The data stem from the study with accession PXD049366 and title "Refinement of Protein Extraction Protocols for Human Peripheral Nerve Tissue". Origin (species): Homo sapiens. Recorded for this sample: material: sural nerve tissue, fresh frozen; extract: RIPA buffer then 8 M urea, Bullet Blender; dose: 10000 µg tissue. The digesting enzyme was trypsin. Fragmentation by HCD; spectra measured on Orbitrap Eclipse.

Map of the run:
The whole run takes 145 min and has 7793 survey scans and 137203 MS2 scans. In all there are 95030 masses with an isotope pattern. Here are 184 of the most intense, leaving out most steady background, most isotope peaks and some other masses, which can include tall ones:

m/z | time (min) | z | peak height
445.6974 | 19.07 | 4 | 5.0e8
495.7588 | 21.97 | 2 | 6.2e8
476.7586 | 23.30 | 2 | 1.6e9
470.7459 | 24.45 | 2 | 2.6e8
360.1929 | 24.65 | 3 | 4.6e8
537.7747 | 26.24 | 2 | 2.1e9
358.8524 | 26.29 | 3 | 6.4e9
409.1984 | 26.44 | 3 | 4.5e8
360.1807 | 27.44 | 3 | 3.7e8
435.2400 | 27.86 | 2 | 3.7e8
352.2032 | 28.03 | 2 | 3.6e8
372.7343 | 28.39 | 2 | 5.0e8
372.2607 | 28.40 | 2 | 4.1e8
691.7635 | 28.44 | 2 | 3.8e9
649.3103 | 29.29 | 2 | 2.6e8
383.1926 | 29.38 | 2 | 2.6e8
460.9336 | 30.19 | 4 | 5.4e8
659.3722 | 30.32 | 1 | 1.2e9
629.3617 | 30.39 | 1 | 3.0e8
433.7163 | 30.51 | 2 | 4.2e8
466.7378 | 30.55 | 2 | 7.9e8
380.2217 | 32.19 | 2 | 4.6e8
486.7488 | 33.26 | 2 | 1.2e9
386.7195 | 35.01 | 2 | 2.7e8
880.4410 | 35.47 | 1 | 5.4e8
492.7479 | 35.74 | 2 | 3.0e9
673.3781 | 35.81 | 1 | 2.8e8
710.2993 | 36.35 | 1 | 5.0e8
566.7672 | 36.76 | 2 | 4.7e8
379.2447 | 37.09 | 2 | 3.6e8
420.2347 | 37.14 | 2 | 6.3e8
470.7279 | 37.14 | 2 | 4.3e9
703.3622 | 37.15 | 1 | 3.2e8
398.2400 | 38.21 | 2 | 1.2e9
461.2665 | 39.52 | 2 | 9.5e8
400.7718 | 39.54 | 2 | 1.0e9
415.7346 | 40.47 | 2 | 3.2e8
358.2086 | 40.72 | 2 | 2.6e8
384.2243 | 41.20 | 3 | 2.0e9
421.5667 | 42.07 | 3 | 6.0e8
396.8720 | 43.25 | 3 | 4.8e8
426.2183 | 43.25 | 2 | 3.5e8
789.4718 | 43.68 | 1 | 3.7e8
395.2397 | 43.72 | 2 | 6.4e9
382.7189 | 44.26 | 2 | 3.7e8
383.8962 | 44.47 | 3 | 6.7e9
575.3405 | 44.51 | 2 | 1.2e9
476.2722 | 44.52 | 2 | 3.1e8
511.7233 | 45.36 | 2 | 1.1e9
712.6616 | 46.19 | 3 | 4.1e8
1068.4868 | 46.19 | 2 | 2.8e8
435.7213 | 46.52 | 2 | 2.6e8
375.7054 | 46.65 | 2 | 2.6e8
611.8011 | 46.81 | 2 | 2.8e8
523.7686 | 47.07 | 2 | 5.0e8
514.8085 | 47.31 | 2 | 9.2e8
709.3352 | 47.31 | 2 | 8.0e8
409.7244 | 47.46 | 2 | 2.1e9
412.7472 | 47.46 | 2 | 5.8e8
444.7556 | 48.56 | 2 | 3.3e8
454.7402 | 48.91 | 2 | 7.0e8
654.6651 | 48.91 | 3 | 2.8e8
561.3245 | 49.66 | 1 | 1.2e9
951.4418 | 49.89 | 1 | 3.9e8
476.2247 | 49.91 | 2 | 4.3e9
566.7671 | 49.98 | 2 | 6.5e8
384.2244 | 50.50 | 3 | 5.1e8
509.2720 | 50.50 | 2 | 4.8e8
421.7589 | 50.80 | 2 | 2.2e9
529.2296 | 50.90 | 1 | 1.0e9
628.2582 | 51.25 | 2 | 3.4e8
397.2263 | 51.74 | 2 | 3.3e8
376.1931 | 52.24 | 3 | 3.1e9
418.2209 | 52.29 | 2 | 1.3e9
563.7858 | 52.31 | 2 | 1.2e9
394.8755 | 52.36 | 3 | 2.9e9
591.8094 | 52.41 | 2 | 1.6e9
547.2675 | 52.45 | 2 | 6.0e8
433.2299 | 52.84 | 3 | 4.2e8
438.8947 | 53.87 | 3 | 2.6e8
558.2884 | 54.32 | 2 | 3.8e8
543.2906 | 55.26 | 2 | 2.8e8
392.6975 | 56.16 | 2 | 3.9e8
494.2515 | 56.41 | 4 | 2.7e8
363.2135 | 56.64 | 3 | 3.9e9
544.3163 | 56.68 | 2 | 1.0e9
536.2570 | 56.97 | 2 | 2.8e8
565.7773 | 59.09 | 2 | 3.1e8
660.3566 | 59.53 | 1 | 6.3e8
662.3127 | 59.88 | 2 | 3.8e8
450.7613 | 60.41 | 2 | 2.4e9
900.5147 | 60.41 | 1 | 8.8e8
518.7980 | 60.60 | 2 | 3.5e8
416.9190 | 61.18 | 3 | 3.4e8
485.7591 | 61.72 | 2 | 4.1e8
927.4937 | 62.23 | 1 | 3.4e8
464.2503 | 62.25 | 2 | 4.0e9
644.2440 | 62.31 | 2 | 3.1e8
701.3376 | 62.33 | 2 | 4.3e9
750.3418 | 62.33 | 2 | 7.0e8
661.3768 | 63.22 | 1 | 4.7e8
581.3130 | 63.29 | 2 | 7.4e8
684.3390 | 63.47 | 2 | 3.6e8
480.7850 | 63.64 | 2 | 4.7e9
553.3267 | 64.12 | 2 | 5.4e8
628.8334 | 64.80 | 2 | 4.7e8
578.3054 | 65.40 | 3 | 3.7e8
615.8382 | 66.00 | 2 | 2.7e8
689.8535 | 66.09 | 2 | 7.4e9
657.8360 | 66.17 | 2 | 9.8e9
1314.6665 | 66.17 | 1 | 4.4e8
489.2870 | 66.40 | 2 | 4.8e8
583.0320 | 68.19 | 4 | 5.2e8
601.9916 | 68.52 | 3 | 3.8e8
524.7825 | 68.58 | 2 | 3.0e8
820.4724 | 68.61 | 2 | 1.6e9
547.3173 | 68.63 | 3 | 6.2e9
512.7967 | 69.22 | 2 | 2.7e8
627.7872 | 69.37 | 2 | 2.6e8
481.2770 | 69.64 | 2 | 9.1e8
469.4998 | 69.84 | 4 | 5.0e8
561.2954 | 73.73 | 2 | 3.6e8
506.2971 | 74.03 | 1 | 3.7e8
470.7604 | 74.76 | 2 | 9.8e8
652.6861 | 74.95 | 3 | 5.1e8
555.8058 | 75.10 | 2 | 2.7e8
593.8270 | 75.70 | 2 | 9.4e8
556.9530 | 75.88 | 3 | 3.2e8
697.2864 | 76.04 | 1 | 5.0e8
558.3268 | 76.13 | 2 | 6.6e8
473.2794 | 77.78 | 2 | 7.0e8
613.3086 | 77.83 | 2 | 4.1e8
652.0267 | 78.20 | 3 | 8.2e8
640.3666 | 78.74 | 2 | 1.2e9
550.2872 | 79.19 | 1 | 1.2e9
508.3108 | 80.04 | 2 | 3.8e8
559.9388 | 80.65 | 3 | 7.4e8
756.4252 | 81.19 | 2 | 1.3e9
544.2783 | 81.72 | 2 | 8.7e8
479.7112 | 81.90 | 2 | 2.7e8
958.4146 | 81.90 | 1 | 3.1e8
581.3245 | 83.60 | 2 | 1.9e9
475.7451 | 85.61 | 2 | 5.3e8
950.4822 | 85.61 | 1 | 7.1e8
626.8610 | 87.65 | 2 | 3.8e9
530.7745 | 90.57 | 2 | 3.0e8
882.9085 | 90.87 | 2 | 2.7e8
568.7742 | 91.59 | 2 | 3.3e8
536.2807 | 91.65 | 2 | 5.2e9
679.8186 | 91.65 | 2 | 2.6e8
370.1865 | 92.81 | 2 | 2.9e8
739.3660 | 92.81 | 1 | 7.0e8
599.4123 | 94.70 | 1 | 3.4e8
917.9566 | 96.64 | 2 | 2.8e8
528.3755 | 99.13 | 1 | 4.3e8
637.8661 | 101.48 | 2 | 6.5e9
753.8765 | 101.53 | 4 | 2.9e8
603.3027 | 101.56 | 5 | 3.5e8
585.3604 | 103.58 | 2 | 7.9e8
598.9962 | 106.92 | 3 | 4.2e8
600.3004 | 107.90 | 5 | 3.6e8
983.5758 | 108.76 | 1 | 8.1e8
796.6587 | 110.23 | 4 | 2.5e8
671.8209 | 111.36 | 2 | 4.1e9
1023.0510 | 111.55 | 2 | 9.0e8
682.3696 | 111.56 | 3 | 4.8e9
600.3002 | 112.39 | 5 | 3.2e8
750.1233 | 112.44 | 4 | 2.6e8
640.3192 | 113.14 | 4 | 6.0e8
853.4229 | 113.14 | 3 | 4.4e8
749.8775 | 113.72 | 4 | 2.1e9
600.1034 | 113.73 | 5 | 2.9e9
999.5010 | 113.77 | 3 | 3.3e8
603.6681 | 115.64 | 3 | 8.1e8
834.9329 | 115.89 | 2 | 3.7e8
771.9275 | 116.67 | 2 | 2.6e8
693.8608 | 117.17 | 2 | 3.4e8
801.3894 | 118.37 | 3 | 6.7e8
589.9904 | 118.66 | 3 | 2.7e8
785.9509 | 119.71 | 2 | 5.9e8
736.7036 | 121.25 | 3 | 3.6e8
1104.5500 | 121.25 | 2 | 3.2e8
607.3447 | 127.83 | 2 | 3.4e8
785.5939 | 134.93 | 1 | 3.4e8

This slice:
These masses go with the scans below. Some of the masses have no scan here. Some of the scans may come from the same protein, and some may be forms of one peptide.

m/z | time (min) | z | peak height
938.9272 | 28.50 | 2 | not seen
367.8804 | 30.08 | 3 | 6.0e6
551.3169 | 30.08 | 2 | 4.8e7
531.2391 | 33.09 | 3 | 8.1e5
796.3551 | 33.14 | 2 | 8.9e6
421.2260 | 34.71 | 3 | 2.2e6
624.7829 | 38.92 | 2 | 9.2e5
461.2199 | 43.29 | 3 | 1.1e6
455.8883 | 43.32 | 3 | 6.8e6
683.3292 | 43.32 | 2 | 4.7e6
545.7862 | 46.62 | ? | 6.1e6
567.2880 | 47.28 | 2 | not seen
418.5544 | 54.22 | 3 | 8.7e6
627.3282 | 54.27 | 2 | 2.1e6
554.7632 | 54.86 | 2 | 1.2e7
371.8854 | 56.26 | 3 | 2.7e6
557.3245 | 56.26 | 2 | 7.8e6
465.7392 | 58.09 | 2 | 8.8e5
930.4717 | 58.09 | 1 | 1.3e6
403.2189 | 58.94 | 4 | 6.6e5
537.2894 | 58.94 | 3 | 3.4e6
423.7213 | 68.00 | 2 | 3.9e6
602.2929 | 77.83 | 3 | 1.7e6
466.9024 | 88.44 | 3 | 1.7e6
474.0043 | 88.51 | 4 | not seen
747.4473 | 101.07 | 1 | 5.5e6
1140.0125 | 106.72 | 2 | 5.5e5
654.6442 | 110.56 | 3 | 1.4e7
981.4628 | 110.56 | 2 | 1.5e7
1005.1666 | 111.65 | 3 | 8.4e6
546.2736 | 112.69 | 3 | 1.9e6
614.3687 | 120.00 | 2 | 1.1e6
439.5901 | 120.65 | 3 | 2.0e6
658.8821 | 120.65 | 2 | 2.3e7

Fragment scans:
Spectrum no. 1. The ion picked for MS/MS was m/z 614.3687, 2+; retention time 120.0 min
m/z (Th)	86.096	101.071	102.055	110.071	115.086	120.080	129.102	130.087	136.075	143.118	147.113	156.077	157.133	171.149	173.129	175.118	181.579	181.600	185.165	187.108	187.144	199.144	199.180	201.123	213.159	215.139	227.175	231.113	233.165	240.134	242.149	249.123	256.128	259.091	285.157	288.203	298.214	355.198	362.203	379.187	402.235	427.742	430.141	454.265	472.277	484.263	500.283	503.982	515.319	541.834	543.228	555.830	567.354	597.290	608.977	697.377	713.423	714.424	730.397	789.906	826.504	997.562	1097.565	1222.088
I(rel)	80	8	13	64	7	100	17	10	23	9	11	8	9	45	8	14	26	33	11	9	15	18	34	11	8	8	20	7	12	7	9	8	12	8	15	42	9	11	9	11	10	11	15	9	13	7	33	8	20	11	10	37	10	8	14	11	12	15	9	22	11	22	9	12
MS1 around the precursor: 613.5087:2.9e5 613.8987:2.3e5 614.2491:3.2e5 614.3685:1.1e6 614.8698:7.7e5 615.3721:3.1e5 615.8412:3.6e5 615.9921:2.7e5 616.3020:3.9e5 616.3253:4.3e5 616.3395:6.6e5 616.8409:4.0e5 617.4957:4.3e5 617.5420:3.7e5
Candidates, best first:
1) VVSSVLQLGNIV (90%)
Fragment assignments: 86.096 (L/I immonium), 171.149 (a2), 997.562 (b10), 515.319 (y5), 199.144 (b2), 285.157 (internal-LGN), 472.277 (b5), 713.423 (b7), 355.198 (b4-18), 826.504 (b8), 567.354 (b6-18), 402.235 (y4), 454.265 (b5-18), 213.159 (y2-18), 101.071 (Q immonium)

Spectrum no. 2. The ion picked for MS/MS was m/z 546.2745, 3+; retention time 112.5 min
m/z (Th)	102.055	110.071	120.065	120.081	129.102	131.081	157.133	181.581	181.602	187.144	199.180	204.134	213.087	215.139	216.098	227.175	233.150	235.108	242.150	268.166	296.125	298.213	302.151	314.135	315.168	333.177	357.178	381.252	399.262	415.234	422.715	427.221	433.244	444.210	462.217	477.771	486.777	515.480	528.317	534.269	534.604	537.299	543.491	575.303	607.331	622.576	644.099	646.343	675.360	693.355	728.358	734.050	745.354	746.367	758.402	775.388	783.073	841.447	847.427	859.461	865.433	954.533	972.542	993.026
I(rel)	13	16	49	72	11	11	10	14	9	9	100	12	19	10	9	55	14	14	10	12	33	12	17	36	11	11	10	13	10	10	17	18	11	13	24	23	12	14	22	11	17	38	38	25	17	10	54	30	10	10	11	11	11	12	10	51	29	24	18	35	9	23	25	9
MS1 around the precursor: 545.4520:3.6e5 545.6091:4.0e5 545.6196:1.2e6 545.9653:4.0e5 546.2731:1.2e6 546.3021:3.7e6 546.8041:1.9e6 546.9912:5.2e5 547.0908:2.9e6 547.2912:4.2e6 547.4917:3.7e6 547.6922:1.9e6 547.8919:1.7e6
Candidates, best first:
1) LQDFASTVEALEEGK (99%)
Fragment assignments: 120.081 (F immonium), 775.388 (y7), 646.343 (y6), 575.303 (y5), 462.217 (y4), 444.210 (y4-18), 102.055 (E immonium), 204.134 (y2), 129.102 (y1-18), 333.177 (y3), 745.354 (b7-18), 315.168 (y3-18), 242.150 (b2), 357.178 (b3)

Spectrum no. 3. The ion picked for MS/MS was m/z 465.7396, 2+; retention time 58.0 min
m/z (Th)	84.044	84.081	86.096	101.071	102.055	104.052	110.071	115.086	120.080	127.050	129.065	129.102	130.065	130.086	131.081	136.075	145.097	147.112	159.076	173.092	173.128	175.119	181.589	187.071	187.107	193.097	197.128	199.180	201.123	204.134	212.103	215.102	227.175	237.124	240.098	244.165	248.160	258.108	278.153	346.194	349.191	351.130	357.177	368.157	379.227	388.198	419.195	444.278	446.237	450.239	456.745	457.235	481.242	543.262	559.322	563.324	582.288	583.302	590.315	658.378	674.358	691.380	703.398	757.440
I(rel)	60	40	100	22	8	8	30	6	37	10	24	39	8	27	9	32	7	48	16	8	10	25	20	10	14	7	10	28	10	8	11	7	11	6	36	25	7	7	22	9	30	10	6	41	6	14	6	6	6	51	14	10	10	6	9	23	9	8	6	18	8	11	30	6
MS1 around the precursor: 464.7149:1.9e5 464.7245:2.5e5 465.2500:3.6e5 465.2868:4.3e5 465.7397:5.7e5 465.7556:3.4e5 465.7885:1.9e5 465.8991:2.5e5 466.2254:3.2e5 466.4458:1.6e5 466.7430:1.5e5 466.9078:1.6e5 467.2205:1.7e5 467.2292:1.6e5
Candidates, best first:
1) (-17.03)-QQQLTAMK (99%)
Fragment assignments: 86.096 (L/I immonium), 84.044 (a1), 450.239 (y4), 147.112 (y1), 368.157 (b3), 84.081 (K-17 immonium), 129.102 (y1-18), 240.098 (b2), 349.191 (y3), 130.086 (y1-17), 563.324 (y5), 101.071 (Q immonium), 278.153 (y2), 691.380 (y6), 212.103 (a2), 481.242 (b4), 351.130 (b3-17), 346.194 (y6^2), 582.288 (b5), 674.358 (y6-17), 173.092 (internal-TA), 104.052 (M immonium), 145.097 (internal-TA-28)

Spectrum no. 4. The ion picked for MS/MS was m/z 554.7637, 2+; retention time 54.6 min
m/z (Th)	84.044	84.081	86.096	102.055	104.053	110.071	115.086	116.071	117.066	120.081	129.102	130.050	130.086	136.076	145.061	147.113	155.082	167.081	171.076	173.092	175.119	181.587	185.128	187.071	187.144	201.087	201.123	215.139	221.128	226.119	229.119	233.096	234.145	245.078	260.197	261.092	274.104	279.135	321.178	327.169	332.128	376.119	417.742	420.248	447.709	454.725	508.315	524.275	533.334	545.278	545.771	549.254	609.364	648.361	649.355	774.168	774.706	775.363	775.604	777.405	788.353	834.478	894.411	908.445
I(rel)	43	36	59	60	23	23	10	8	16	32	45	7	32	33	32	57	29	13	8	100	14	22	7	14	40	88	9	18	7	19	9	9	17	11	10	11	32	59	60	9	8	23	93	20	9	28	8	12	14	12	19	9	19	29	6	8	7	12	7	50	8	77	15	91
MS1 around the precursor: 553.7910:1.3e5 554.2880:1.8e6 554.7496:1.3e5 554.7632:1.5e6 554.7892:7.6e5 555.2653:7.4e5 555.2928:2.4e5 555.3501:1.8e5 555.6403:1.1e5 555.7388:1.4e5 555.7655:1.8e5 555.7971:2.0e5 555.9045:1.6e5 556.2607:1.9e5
Candidates, best first:
1) AEMEDLVSSK (99%)
Fragment assignments: 173.092 (a2), 908.445 (y8), 201.087 (b2), 102.055 (E immonium), 321.178 (y3), 86.096 (L/I immonium), 147.113 (y1), 777.405 (y7), 129.102 (y1-18), 84.044 (E-18 immonium), 84.081 (K-17 immonium), 130.086 (y1-17), 648.361 (y6), 454.725 (y8^2), 376.119 (internal-MED), 104.053 (M immonium), 420.248 (y4), 234.145 (y2), 533.334 (y5), 332.128 (b3), 788.353 (b7)
Probably mixed in: SGEPQTFTLK (2+, m/z 554.29): 145.061 (b2), 260.197 (y2), 274.104 (b3), 508.315 (y4), 609.364 (y5), 834.478 (y7)

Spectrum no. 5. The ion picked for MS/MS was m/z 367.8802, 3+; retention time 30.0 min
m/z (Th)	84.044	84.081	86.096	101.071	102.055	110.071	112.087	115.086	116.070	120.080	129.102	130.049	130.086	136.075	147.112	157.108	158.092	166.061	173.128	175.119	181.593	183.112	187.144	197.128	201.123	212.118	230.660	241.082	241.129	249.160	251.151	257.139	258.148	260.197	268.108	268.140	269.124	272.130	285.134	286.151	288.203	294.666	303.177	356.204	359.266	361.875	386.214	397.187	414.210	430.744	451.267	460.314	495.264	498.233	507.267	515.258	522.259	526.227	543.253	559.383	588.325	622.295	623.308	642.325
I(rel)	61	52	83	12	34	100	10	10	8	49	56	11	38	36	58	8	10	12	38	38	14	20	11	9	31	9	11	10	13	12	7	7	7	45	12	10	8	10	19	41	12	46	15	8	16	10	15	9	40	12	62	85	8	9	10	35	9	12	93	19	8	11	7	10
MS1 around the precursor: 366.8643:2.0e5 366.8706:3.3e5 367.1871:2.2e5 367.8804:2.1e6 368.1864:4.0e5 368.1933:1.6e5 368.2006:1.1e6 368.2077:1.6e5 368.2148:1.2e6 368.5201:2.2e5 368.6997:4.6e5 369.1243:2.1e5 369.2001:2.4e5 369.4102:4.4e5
Candidates, best first:
1) REQEVTVLK (99%)
Fragment assignments: 543.253 (b4), 460.314 (y4), 86.096 (L/I immonium), 84.044 (E-18 immonium), 147.112 (y1), 129.102 (y1-18), 84.081 (K-17 immonium), 260.197 (y2), 286.151 (b2), 414.210 (b3), 130.086 (y1-17), 515.258 (a4), 102.055 (E immonium), 559.383 (y5), 359.266 (y3), 386.214 (a3), 101.071 (Q immonium), 526.227 (b4-17), 230.660 (y4^2), 272.130 (b4^2), 642.325 (b5), 268.140 (b2-18), 361.875 (prec-18^3), 112.087 (R-17 immonium), 397.187 (b3-17), 269.124 (b2-17)

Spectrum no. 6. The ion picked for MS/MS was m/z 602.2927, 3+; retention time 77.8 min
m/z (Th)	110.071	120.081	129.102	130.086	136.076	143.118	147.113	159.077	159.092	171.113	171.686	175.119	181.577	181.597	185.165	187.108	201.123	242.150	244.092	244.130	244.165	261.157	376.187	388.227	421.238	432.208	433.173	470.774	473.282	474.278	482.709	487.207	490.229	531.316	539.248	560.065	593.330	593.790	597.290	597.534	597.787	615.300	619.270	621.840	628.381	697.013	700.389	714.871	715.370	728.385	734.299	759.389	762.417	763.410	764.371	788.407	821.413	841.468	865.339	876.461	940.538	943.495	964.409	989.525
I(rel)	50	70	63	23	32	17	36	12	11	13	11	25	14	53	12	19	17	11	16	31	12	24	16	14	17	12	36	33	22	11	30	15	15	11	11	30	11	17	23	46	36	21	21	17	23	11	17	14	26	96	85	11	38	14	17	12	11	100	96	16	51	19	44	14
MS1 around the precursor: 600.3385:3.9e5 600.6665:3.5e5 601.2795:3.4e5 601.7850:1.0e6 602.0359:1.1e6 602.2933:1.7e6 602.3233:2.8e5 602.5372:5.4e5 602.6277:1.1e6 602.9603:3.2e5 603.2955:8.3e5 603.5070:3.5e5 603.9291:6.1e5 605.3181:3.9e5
Candidates, best first:
1) KLEDEILVMDDQN(+0.98)NK (90%)
2) KLEDEILVMDDQNN(+0.98)K (5%)
These differ only in where the modification sits.
Fragment assignments (first sequence): 841.468 (b7), 728.385 (b6), 865.339 (y7), 734.299 (y6), 129.102 (y1-18), 940.538 (b8), 964.409 (y8), 147.113 (y1), 433.173 (y7^2), 470.774 (b8^2), 244.130 (y2-17), 482.709 (y8^2), 261.157 (y2), 130.086 (y1-17), 597.290 (b5-18), 615.300 (b5), 619.270 (y5), 421.238 (b7^2), 700.389 (a6), 376.187 (y3), 244.092 (internal-DQ), 487.207 (internal-LEDE), 539.248 (y9^2)

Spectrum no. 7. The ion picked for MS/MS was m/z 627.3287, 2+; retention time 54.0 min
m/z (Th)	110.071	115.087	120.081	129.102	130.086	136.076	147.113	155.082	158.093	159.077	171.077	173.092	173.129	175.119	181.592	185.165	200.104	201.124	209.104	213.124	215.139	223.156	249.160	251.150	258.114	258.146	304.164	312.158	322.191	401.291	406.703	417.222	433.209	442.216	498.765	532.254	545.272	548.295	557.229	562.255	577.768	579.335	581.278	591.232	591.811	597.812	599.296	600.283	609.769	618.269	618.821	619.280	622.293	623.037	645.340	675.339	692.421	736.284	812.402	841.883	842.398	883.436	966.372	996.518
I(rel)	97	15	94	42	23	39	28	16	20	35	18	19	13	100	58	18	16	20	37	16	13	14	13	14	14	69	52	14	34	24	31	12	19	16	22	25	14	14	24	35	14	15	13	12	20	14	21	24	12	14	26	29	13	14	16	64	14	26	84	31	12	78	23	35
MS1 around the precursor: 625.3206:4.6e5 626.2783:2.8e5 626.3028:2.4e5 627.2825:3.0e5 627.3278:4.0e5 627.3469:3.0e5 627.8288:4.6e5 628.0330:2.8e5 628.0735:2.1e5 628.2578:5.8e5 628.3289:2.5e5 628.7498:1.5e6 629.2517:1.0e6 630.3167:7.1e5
Candidates, best first:
1) TGVLAHLEEER (99%)
Fragment assignments: 175.119 (y1), 110.071 (H immonium), 812.402 (y6), 883.436 (y7), 258.146 (b3), 675.339 (y5), 304.164 (y2), 209.104 (internal-AH), 159.077 (b2), 562.255 (y4), 996.518 (y8), 322.191 (internal-LAH), 406.703 (y6^2), 618.821 (prec-17^2), 498.765 (y8^2), 158.093 (y1-17), 433.209 (y3), 442.216 (y7^2), 579.335 (b6), 692.421 (b7), 548.295 (y9^2)

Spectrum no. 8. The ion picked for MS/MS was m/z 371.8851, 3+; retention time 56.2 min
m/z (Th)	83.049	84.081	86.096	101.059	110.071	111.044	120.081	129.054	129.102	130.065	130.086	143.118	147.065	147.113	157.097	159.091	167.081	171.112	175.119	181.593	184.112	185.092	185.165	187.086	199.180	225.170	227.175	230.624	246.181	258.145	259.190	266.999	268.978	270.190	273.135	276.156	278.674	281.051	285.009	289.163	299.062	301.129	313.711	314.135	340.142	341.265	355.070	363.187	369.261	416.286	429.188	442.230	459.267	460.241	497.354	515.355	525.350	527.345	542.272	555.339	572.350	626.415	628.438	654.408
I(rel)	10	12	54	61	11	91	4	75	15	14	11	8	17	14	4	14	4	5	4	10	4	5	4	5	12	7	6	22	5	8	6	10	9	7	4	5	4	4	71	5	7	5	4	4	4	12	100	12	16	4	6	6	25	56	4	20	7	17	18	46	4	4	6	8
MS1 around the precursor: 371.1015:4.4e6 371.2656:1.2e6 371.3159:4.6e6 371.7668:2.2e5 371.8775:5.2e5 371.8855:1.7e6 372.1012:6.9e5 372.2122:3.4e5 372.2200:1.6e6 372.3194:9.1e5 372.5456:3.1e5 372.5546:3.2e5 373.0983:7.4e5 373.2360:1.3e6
Candidates, best first:
1) RLVWVPSEK (99%)
Fragment assignments: 460.241 (y4), 86.096 (L/I immonium), 555.339 (b4), 230.624 (y4^2), 527.345 (a4), 369.261 (b3), 129.102 (y1-18), 159.091 (W immonium), 147.113 (y1), 363.187 (y3), 341.265 (a3), 84.081 (K-17 immonium), 130.086 (y1-17), 654.408 (b5), 258.145 (y2-18), 270.190 (b2), 442.230 (y4-18), 276.156 (y2), 626.415 (a5), 314.135 (internal-PSE)

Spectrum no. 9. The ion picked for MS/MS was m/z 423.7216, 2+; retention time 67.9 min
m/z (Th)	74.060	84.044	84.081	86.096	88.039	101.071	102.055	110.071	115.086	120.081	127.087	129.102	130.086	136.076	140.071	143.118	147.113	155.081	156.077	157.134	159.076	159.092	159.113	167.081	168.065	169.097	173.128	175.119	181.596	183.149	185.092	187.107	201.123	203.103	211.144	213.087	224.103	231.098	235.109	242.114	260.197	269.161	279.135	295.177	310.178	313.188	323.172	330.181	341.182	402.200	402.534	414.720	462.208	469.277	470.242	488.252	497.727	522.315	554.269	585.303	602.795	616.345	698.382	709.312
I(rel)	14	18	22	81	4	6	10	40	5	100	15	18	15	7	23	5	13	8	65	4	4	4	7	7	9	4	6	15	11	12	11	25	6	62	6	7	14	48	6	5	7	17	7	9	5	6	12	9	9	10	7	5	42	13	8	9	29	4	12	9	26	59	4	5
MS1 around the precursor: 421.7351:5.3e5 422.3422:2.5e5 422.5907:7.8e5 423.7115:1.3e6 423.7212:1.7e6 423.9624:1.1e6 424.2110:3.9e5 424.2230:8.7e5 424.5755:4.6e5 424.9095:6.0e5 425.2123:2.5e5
Candidates, best first:
1) TEFSIIH (85%)
2) something else (15%)
Fragment assignments: 120.081 (F immonium), 86.096 (L/I immonium), 156.077 (y1), 203.103 (a2), 616.345 (y5), 231.098 (b2), 110.071 (H immonium), 84.044 (E-18 immonium), 269.161 (y2), 74.060 (a1), 469.277 (y4), 102.055 (E immonium), 213.087 (b2-18), 201.123 (internal-SI), 173.128 (internal-SI-28), 235.109 (internal-FS), 414.720 (prec-18^2)

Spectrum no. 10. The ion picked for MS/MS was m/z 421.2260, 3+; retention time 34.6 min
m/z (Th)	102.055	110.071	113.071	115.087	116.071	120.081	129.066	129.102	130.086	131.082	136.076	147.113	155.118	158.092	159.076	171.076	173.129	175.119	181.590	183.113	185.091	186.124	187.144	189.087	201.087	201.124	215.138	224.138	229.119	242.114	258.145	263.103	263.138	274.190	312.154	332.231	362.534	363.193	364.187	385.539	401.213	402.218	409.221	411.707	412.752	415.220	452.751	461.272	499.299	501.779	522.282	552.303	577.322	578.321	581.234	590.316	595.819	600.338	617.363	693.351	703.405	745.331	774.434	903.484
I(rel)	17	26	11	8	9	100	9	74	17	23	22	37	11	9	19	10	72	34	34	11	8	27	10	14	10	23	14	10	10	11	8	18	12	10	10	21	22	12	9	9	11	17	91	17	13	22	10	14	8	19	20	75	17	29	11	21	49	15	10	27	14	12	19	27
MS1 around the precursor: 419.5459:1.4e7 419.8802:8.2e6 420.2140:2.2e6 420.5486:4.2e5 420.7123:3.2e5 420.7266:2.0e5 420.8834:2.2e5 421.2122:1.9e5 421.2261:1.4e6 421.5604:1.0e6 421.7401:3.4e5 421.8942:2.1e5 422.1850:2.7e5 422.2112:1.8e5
Candidates, best first:
1) ASTVEALEEGKK (99%)
Fragment assignments: 552.303 (y10^2), 129.102 (y1-18), 595.819 (y11^2), 147.113 (y1), 903.484 (y8), 131.082 (a2), 415.220 (prec-18^3), 332.231 (y3), 590.316 (y5), 501.779 (y9^2), 159.076 (b2), 774.434 (y7), 102.055 (E immonium), 130.086 (y1-17), 703.405 (y6), 461.272 (y4), 242.114 (b3-18)

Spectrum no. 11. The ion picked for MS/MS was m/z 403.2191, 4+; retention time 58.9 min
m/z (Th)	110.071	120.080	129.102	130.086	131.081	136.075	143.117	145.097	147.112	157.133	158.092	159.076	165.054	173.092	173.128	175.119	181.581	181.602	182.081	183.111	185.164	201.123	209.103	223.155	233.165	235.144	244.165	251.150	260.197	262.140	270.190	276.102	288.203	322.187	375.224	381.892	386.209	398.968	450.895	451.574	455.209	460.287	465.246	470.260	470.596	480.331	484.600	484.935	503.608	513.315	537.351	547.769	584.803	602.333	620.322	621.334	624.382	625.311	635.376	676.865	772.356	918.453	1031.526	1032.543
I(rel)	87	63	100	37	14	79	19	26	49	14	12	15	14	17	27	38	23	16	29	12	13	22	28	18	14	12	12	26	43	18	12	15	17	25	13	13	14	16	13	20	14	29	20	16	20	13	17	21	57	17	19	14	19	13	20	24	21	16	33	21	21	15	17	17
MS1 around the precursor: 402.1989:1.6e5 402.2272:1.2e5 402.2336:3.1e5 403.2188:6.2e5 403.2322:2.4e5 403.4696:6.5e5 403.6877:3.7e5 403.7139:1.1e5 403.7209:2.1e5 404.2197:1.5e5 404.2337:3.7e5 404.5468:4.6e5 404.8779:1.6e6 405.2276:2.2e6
Against scan 7, this peptide measures about 356.20 Da heavier. Shared peaks include that scan's b2. Shifted by that mass, divided by the ion's charge: that scan's y4 to 918.453 (y7 here), y5 to 1031.526 (y8 here), y6^2 to 584.803 (y9^2 here), y7^2 to 620.322 (y10^2 here), y8^2 to 676.865 (y11^2 here).
Candidates, best first:
1) TGVLAHLEEERDLK (99%)
Fragment assignments: 129.102 (y1-18), 110.071 (H immonium), 503.608 (y13^3), 147.112 (y1), 260.197 (y2), 130.086 (y1-17), 322.187 (internal-LAH), 676.865 (y11^2), 484.935 (y12^3 iso1), 620.322 (y10^2), 451.574 (y11^3), 584.803 (y9^2), 1031.526 (y8), 484.600 (y12^3), 513.315 (y4-18), 398.968 (prec-17^4), 918.453 (y7), 159.076 (b2), 131.081 (a2), 386.209 (y6-18^2), 375.224 (y3), 450.895 (b12^3)

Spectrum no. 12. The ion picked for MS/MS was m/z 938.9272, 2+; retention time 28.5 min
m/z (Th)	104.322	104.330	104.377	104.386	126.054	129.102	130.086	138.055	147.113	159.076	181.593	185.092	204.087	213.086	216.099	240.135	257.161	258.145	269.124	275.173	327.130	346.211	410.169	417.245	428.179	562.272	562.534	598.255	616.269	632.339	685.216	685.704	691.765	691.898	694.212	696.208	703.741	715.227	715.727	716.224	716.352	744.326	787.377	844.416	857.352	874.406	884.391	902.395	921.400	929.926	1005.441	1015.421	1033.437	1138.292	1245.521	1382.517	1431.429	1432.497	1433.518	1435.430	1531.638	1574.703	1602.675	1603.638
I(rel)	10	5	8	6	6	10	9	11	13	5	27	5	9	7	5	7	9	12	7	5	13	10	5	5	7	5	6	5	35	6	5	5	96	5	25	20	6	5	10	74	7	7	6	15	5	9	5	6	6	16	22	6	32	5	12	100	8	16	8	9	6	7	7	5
Candidates, best first:
1) ERNTDQASMPDNTAAQK (99%)
Fragment assignments: 616.269 (b5), 1033.437 (b9), 1005.441 (a9), 929.926 (prec-18^2), 844.416 (y8), 147.113 (y1), 327.130 (internal-PDN), 258.145 (y2-17), 1245.521 (b11), 129.102 (y1-18), 346.211 (y3), 130.086 (y1-17), 257.161 (y2-18), 874.406 (y16^2), 269.124 (b2-17), 428.179 (internal-PDNT), 744.326 (b6), 1602.675 (b15), 902.395 (b8), 1531.638 (b14), 632.339 (y6), 1015.421 (b9-18), 275.173 (y2), 417.245 (y4), 884.391 (b8-18), 598.255 (b5-18), 857.352 (b16-17^2)

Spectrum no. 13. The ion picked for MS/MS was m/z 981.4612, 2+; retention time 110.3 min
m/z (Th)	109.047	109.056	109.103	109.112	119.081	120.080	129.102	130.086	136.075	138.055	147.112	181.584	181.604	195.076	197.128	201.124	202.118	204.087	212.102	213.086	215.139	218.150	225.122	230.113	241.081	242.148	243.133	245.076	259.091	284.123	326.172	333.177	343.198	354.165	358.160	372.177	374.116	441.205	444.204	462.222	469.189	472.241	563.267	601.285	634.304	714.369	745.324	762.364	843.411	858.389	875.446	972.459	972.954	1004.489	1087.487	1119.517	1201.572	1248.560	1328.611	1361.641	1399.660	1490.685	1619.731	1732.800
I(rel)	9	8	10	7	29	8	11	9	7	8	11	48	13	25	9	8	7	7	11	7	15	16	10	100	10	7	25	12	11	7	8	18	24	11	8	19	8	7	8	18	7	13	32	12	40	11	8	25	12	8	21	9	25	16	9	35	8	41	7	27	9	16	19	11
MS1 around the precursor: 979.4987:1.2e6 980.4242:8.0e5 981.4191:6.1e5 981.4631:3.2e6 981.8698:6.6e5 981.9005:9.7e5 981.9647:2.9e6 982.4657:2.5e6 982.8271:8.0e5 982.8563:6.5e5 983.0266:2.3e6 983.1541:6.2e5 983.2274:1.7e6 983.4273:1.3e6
Candidates, best first:
1) TQLEELEDELQATEDAK (99%)
Fragment assignments: 230.113 (b2), 1248.560 (y11), 634.304 (y6), 1119.517 (y10), 563.267 (y5), 1361.641 (y12), 762.364 (y7), 972.954 (prec-17^2), 243.133 (internal-LE), 343.198 (b3), 875.446 (y8), 1619.731 (y14), 372.177 (internal-LEE), 462.222 (y4), 333.177 (y3), 218.150 (y2), 1490.685 (y13), 1004.489 (y9), 215.139 (internal-LE-28), 472.241 (b4), 245.076 (internal-ED), 601.285 (b5), 843.411 (b7), 212.102 (b2-18), 147.112 (y1), 129.102 (y1-18), 714.369 (b6), 354.165 (internal-LEE-18), 259.091 (internal-EE), 1732.800 (y15), 241.081 (internal-EE-18), 225.122 (internal-LE-18), 1087.487 (b9), 130.086 (y1-17), 1399.660 (b12), 972.459 (prec-18^2), 358.160 (internal-LED), 201.124 (y2-17), 444.204 (y4-18), 326.172 (b3-17), 858.389 (y15-17^2), 242.148 (internal-QL), 213.086 (b2-17), 202.118 (a2), 1328.611 (b11)

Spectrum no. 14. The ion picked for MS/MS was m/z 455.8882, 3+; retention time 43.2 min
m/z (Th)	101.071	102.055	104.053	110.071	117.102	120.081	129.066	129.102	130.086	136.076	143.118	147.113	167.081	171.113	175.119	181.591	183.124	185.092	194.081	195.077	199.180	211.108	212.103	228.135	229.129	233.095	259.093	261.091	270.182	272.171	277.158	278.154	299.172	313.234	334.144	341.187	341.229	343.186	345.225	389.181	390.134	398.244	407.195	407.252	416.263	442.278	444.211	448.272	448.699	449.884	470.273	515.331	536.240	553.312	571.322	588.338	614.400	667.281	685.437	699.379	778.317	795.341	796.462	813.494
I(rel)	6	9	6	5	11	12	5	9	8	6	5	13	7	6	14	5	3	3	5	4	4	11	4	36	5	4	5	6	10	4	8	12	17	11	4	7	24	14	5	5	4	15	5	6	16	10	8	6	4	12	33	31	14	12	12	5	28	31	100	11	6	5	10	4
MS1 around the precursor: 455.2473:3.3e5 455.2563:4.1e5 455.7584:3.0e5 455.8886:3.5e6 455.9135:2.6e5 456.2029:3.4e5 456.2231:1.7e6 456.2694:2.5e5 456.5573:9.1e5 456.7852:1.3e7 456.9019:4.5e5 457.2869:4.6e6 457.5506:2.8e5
Candidates, best first:
1) RALETQMEEMK (99%)
Fragment assignments: 470.273 (b4), 667.281 (y5), 341.229 (b3), 536.240 (y4), 147.113 (y1), 278.154 (y2), 449.884 (prec-18^3), 571.322 (b5), 553.312 (b5-18), 699.379 (b6), 313.234 (a3), 442.278 (a4), 129.102 (y1-18), 102.055 (E immonium), 130.086 (y1-17), 277.158 (b5-18^2), 341.187 (b6-18^2), 778.317 (y6-17), 104.053 (M immonium), 101.071 (Q immonium), 407.195 (y3), 795.341 (y6), 334.144 (y5^2), 390.134 (internal-MEE), 448.699 (y7^2)

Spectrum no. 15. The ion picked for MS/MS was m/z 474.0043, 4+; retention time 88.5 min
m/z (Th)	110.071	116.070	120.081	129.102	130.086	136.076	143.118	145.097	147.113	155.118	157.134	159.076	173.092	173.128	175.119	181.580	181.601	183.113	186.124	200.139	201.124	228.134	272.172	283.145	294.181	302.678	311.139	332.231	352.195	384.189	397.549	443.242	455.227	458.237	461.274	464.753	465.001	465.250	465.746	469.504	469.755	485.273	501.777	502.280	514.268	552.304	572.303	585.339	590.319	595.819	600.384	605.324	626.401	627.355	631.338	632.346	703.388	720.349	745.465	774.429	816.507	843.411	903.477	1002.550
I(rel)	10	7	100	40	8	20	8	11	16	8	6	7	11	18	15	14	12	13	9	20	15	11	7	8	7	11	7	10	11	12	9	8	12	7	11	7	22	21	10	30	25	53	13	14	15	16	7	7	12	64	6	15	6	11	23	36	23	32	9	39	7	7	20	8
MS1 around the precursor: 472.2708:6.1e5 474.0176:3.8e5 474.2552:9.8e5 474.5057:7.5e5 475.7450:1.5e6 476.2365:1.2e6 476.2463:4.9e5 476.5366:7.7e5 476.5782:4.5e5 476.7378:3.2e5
Against scan 10, the neutral mass is about 631.33 Da heavier. Shared peaks include scan 10's y3, y4, y5, y7, y8, y9^2, y10^2 and y11^2.
Candidates, best first:
1) KLQDFASTVEALEEGKK (99%)
Fragment assignments: 120.081 (F immonium), 595.819 (y11^2), 485.273 (b4), 129.102 (y1-18), 774.429 (y7), 632.346 (b5), 469.504 (prec-18^4), 469.755 (prec-17^4), 703.388 (b6), 631.338 (y12^2), 903.477 (y8), 173.128 (internal-TV-28), 552.304 (y10^2), 147.113 (y1), 201.124 (internal-TV), 502.280 (y9^2 iso1), 183.113 (internal-TV-18), 501.777 (y9^2), 590.319 (y5), 461.274 (y4), 352.195 (b6^2), 332.231 (y3), 186.124 (internal-GK), 397.549 (y11^3), 130.086 (y1-17), 443.242 (y8-18^2), 1002.550 (y9), 159.076 (internal-AS), 572.303 (y5-18)

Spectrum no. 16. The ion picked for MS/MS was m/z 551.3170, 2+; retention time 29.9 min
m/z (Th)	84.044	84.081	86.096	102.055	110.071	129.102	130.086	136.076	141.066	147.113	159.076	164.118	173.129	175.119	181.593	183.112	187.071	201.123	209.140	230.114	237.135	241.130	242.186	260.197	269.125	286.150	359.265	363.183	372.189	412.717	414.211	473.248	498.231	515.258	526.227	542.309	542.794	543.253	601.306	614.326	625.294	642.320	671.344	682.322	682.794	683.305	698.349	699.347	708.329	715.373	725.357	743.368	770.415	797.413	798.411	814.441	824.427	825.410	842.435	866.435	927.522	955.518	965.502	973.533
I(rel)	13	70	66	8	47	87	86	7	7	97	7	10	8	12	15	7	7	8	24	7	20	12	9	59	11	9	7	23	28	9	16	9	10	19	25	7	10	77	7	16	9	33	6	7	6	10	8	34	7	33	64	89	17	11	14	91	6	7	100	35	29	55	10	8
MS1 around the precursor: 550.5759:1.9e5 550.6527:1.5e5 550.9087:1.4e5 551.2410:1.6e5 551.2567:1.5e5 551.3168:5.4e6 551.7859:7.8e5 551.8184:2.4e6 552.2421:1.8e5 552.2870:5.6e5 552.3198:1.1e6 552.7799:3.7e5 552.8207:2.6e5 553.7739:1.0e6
Same neutral mass as scan 5, in a different charge state and at about the same time. Shared peaks include that scan's b2, b3, b4, b5, y1, y2 and y3.
Candidates, best first:
1) REQEVTVLK (99%)
Fragment assignments: 842.435 (b7), 147.113 (y1), 814.441 (a7), 743.368 (b6), 129.102 (y1-18), 130.086 (y1-17), 543.253 (b4), 84.081 (K-17 immonium), 86.096 (L/I immonium), 725.357 (b6-18), 260.197 (y2), 955.518 (b8), 715.373 (a6), 642.320 (b5), 927.522 (y8-18), 372.189 (b6^2), 526.227 (b4-17), 363.183 (b6-18^2), 515.258 (a4), 614.326 (a5), 414.211 (b3), 84.044 (E-18 immonium), 269.125 (b2-17), 286.150 (b2), 242.186 (y2-18), 412.717 (b7-18^2), 625.294 (b5-17), 201.123 (internal-VT), 102.055 (E immonium), 173.129 (internal-VT-28), 183.112 (internal-VT-18), 825.410 (b7-17), 359.265 (y3), 542.309 (prec-18^2), 824.427 (b7-18)

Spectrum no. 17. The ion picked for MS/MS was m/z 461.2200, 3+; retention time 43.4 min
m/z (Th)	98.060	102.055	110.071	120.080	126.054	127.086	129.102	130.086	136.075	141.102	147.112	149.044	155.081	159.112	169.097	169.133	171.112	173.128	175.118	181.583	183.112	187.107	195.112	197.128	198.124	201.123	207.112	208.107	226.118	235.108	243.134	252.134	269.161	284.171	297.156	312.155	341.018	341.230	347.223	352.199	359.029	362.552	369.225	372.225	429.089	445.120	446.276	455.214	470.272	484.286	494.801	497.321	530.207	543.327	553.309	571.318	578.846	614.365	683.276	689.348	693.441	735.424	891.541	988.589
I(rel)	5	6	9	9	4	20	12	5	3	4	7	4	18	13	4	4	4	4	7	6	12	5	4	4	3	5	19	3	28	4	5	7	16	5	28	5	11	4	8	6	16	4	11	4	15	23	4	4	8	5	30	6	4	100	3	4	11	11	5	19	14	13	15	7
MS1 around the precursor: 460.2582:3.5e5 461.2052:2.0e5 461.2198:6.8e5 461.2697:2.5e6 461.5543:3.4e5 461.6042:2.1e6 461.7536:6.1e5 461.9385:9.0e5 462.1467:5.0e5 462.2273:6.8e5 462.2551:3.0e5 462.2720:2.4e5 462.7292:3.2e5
Against scan 14, the neutral mass is about 16.00 Da heavier. The peaks in common include scan 14's b3, b4, b5 and y1. Shifted by that mass: scan 14's y5 to 683.276.
Candidates, best first:
1) RALETQM(+15.99)EEMK (60%)
2) RALETQMEEM(+15.99)K (30%)
These differ only in where the modification sits.
Fragment assignments (first sequence): 543.327 (a5), 129.102 (y1-18), 470.272 (b4), 147.112 (y1), 102.055 (E immonium), 130.086 (y1-17), 683.276 (y5), 455.214 (prec-18^3), 571.318 (b5), 341.230 (b3), 553.309 (b5-18)
Probably mixed in: GPAAPPPTPVKPPR (3+, m/z 461.27): 155.081 (b2), 175.118 (y1), 226.118 (b3), 297.156 (b4), 369.225 (y3), 497.321 (y4), 693.441 (y6), 891.541 (y8), 988.589 (y9)

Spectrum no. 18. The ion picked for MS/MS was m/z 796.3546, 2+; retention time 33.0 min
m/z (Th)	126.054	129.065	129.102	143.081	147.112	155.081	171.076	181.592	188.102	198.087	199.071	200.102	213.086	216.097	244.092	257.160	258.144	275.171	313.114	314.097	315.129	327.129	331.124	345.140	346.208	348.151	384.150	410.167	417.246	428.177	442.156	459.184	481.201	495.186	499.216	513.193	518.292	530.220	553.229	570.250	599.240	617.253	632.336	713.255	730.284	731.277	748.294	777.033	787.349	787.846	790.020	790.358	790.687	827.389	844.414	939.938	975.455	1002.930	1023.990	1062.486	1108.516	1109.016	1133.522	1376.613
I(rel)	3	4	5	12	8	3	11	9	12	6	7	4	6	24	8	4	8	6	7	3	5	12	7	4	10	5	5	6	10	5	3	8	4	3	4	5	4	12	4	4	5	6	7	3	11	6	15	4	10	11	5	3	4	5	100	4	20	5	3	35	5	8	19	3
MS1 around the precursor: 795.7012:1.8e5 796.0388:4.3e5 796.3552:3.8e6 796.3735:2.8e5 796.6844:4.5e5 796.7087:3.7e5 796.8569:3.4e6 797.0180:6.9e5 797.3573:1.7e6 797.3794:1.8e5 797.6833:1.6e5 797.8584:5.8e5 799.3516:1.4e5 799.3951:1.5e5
Compared with scan 12, the neutral mass is about 285.15 Da lighter. The peaks in common include scan 12's y1, y2, y3, y4, y6 and y8. Moved by the same mass: scan 12's b5 to 331.124 (b3 here), b6 to 459.184 (b4 here), b8 to 617.253 (b6 here), b9 to 748.294 (b7 here).
Candidates, best first:
1) NTDQASMPDNTAAQK (99%)
Fragment assignments: 844.414 (y8), 1062.486 (y10), 216.097 (b2), 975.455 (y9), 1133.522 (y11), 748.294 (b7), 530.220 (b5), 327.129 (internal-PDN), 188.102 (a2), 143.081 (internal-AA), 730.284 (b7-18), 787.846 (prec-17^2), 346.208 (y3), 417.246 (y4), 787.349 (prec-18^2), 244.092 (internal-DQ), 459.184 (b4), 258.144 (y2-17), 147.112 (y1), 199.071 (b2-17), 331.124 (b3), 632.336 (y6), 313.114 (b3-18), 275.171 (y2), 617.253 (b6), 213.086 (internal-PD), 198.087 (b2-18), 428.177 (internal-PDNT), 827.389 (y8-17), 599.240 (b6-18), 129.102 (y1-18), 513.193 (b5-17), 315.129 (internal-DQA), 345.140 (internal-TDQ), 570.250 (internal-PDNTAA), 257.160 (y2-18), 200.102 (internal-QA), 499.216 (internal-PDNTA), 518.292 (y5), 442.156 (b4-17), 1376.613 (y13), 314.097 (b3-17)

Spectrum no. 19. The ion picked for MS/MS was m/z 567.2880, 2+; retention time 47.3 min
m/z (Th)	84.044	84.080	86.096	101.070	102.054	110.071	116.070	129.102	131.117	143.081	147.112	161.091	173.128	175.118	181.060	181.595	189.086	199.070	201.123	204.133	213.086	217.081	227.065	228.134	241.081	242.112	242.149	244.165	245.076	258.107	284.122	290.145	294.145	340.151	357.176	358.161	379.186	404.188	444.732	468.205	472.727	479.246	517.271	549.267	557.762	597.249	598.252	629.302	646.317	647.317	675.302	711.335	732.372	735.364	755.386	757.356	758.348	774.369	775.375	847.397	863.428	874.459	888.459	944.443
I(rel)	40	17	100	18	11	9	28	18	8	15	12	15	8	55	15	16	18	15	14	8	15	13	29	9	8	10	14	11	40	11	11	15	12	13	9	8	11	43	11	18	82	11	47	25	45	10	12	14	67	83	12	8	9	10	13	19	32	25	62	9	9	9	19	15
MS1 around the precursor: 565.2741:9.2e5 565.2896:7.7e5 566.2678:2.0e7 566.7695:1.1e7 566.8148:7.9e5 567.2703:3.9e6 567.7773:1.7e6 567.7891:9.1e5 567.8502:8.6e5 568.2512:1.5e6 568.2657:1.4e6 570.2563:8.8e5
Candidates, best first:
1) ASTVEALEEGK (45%)
2) something else (55%)
Fragment assignments: 86.096 (L/I immonium), 775.375 (y7), 84.044 (E-18 immonium), 758.348 (y7-17), 129.102 (y1-18), 84.080 (K-17 immonium), 629.302 (y6-17), 147.112 (y1), 102.054 (E immonium), 379.186 (y7-18^2), 479.246 (y9-18^2), 242.112 (b3-18), 874.459 (y8), 204.133 (y2)

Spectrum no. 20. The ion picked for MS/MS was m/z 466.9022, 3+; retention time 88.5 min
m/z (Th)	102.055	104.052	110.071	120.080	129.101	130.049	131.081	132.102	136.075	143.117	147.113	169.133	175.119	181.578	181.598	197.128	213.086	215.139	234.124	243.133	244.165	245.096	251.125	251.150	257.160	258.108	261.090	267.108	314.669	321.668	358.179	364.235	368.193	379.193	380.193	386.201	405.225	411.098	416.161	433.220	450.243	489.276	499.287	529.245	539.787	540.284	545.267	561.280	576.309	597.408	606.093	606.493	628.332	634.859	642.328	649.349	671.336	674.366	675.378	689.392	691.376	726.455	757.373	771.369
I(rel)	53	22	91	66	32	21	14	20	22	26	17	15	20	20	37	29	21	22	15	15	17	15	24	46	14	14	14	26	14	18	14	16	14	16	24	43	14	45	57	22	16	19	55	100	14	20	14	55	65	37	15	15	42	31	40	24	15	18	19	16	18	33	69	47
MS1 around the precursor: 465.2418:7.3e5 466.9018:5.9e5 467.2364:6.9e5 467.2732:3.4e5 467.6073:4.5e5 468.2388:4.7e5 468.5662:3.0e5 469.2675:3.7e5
Candidates, best first:
1) KQELEEILHEM (99%)
Fragment assignments: 529.245 (y4), 110.071 (H immonium), 757.373 (b6), 120.080 (b2-18^2), 416.161 (y3), 499.287 (b4), 102.055 (E immonium), 771.369 (y6), 386.201 (b3), 628.332 (b5), 642.328 (y5), 380.193 (internal-LHE), 104.052 (M immonium), 321.668 (y5^2), 364.235 (internal-ILH), 379.193 (b6^2), 368.193 (b3-18), 314.669 (b5^2), 261.090 (y2-18), 257.160 (b2)

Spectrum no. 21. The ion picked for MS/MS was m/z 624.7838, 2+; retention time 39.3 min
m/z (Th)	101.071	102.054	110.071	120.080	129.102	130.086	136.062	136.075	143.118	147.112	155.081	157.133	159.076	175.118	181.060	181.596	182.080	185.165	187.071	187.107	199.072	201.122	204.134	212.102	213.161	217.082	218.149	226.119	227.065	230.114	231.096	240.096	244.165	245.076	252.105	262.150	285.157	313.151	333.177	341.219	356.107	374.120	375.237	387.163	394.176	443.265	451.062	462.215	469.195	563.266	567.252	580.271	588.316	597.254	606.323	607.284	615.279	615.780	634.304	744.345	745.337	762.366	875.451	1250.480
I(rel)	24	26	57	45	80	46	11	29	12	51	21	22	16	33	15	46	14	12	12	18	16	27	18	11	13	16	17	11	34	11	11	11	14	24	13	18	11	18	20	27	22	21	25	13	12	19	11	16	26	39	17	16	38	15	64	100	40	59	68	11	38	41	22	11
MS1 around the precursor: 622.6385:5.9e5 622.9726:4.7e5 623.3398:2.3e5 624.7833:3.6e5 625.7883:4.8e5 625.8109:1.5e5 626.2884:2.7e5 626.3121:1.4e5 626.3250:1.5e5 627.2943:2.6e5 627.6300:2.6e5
Compared with scan 13, this peptide measures about 713.35 Da lighter. Recurring here: scan 13's y1, y2, y3, y4, y5, y6, y7 and y8.
Candidates, best first:
1) EDELQATEDAK (99%)
Fragment assignments: 129.102 (y1-18), 634.304 (y6), 615.780 (prec-18^2), 147.112 (y1), 130.086 (y1-17), 762.366 (y7), 563.266 (y5), 745.337 (y7-17), 227.065 (b2-18), 201.122 (y2-17), 102.054 (a1), 469.195 (b4-18), 101.071 (Q immonium), 245.076 (b2), 875.451 (y8), 356.107 (b3-18), 374.120 (b3), 333.177 (y3), 218.149 (y2), 462.215 (y4), 217.082 (a2), 597.254 (b5-18), 744.345 (y7-18)

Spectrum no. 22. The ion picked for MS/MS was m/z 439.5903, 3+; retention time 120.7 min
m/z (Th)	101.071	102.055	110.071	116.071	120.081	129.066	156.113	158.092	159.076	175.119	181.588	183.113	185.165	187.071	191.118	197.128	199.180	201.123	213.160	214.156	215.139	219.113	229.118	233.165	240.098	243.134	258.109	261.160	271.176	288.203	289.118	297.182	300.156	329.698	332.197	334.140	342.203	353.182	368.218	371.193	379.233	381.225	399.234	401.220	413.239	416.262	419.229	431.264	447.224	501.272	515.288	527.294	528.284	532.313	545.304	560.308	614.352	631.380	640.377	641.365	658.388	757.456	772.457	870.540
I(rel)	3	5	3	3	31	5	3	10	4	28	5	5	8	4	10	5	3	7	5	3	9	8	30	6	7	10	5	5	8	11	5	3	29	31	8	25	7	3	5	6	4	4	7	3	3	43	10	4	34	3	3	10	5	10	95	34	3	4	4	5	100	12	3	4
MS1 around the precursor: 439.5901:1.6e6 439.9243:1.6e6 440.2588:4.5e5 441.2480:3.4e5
Candidates, best first:
1) LDAFLVLEQLR (99%)
Fragment assignments: 658.388 (y5), 545.304 (y4), 416.262 (y3), 560.308 (b5), 447.224 (b4), 120.081 (F immonium), 329.698 (y5^2), 229.118 (b2), 300.156 (b3), 175.119 (y1), 334.140 (internal-DAF), 757.456 (y6), 288.203 (y2), 158.092 (y1-17), 527.294 (y4-18), 419.229 (a4), 532.313 (a5), 243.134 (internal-LE), 191.118 (internal-AF-28), 215.139 (internal-LE-28), 332.197 (internal-AFL), 185.165 (internal-LV-28), 219.113 (internal-AF), 271.176 (y2-17), 201.123 (a2), 342.203 (internal-VLE), 399.234 (y3-17), 240.098 (internal-EQ-18), 371.193 (internal-LEQ), 233.165 (internal-FL-28), 641.365 (b6-18), 102.055 (E immonium), 213.160 (internal-LV), 258.109 (internal-EQ), 261.160 (internal-FL), 187.071 (internal-DA), 379.233 (y6^2), 431.264 (internal-AFLV), 159.076 (internal-DA-28), 640.377 (y5-18), 870.540 (y7), 772.457 (b7), 353.182 (internal-LEQ-18), 101.071 (Q immonium)

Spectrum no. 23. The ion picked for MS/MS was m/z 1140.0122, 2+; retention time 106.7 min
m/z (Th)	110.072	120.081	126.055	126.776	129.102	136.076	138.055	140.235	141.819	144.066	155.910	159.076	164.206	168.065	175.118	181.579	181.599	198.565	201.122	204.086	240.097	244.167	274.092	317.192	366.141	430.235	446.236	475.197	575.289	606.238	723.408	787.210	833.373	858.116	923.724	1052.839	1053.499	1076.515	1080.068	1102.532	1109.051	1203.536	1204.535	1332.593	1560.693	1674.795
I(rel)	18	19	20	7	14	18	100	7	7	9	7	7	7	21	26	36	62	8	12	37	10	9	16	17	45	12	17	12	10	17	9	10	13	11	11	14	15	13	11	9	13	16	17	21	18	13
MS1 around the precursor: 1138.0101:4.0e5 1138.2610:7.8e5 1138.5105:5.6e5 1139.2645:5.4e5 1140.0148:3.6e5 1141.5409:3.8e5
Candidates, best first:
1) M(+15.99)AQQMLDLEEQLEEEEAAR (80%)
2) MAQQM(+15.99)LDLEEQLEEEEAAR (15%)
These differ only in where the modification sits.
Fragment assignments (first sequence): 175.118 (y1), 1332.593 (y11), 1560.693 (y13), 317.192 (y3), 1204.535 (y10 iso1), 446.236 (y4), 606.238 (b5), 1203.536 (y10), 833.373 (y7), 475.197 (b4), 575.289 (y5)

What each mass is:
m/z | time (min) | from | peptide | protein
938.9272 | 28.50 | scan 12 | ERNTDQASMPDNTAAQK | MYH11 (or a close relative)
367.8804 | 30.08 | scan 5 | REQEVTVLK | MYH11
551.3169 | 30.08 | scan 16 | REQEVTVLK | MYH11
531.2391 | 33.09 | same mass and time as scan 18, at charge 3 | NTDQASMPDNTAAQK | MYH11 (or a close relative)
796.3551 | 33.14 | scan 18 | NTDQASMPDNTAAQK | MYH11 (or a close relative)
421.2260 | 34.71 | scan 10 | ASTVEALEEGKK | MYH11
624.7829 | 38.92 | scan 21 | EDELQATEDAK | MYH11 (or a close relative)
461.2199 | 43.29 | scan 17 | RALETQM(+15.99)EEMK (site uncertain) | MYH11
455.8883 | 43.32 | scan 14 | RALETQMEEMK | MYH11
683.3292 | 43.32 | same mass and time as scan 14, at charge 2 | RALETQMEEMK | MYH11
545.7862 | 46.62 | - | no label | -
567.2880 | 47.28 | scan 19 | ASTVEALEEGK (only a guess) | MYH11, if the peptide is right
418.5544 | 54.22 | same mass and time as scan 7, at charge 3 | TGVLAHLEEER | MYH11
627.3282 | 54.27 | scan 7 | TGVLAHLEEER | MYH11
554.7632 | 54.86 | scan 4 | AEMEDLVSSK | MYH11
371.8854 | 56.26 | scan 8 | RLVWVPSEK | MYH11
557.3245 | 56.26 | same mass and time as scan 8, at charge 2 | RLVWVPSEK | MYH11
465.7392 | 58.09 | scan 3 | (-17.03)-QQQLTAMK | MYH11 (or a close relative)
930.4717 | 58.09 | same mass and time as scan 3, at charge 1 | (-17.03)-QQQLTAMK | MYH11 (or a close relative)
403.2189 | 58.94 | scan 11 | TGVLAHLEEERDLK | MYH11
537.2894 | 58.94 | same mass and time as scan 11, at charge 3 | TGVLAHLEEERDLK | MYH11
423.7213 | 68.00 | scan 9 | TEFSIIH | MYH11
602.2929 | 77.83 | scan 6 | KLEDEILVMDDQN(+0.98)NK (site uncertain) | MYH11
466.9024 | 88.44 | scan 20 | KQELEEILHEM | MYH11
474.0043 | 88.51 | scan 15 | KLQDFASTVEALEEGKK | MYH11
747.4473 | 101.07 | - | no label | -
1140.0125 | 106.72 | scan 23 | M(+15.99)AQQMLDLEEQLEEEEAAR (site uncertain) | MYH11
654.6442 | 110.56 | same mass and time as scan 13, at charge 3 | TQLEELEDELQATEDAK | MYH11 (or a close relative)
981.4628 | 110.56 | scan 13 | TQLEELEDELQATEDAK | MYH11 (or a close relative)
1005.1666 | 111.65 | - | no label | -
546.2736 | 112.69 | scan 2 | LQDFASTVEALEEGK | MYH11
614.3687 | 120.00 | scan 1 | VVSSVLQLGNIV | MYH11
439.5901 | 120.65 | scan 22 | LDAFLVLEQLR | MYH11
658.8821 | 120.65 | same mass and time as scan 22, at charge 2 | LDAFLVLEQLR | MYH11

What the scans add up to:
- Scans 1, 2, 3, 4, 5, 6, 7, 8, 9, 10, 11, 12, 13, 14, 15, 16, 17, 18, 20, 21, 22 and 23: 20 peptides of Myosin-11 (MYH11, P35749). These scans cover residues 34-42, 349-360, 364-380, 573-579, 690-700, 772-785, 810-817, 917-927, 948-966, 982-996, 1172-1180, 1379-1395, 1511-1520 and 1535-1562 of its 1972 residues. 5 of the peptides could also come from a close relative. Scan 19 may belong here too.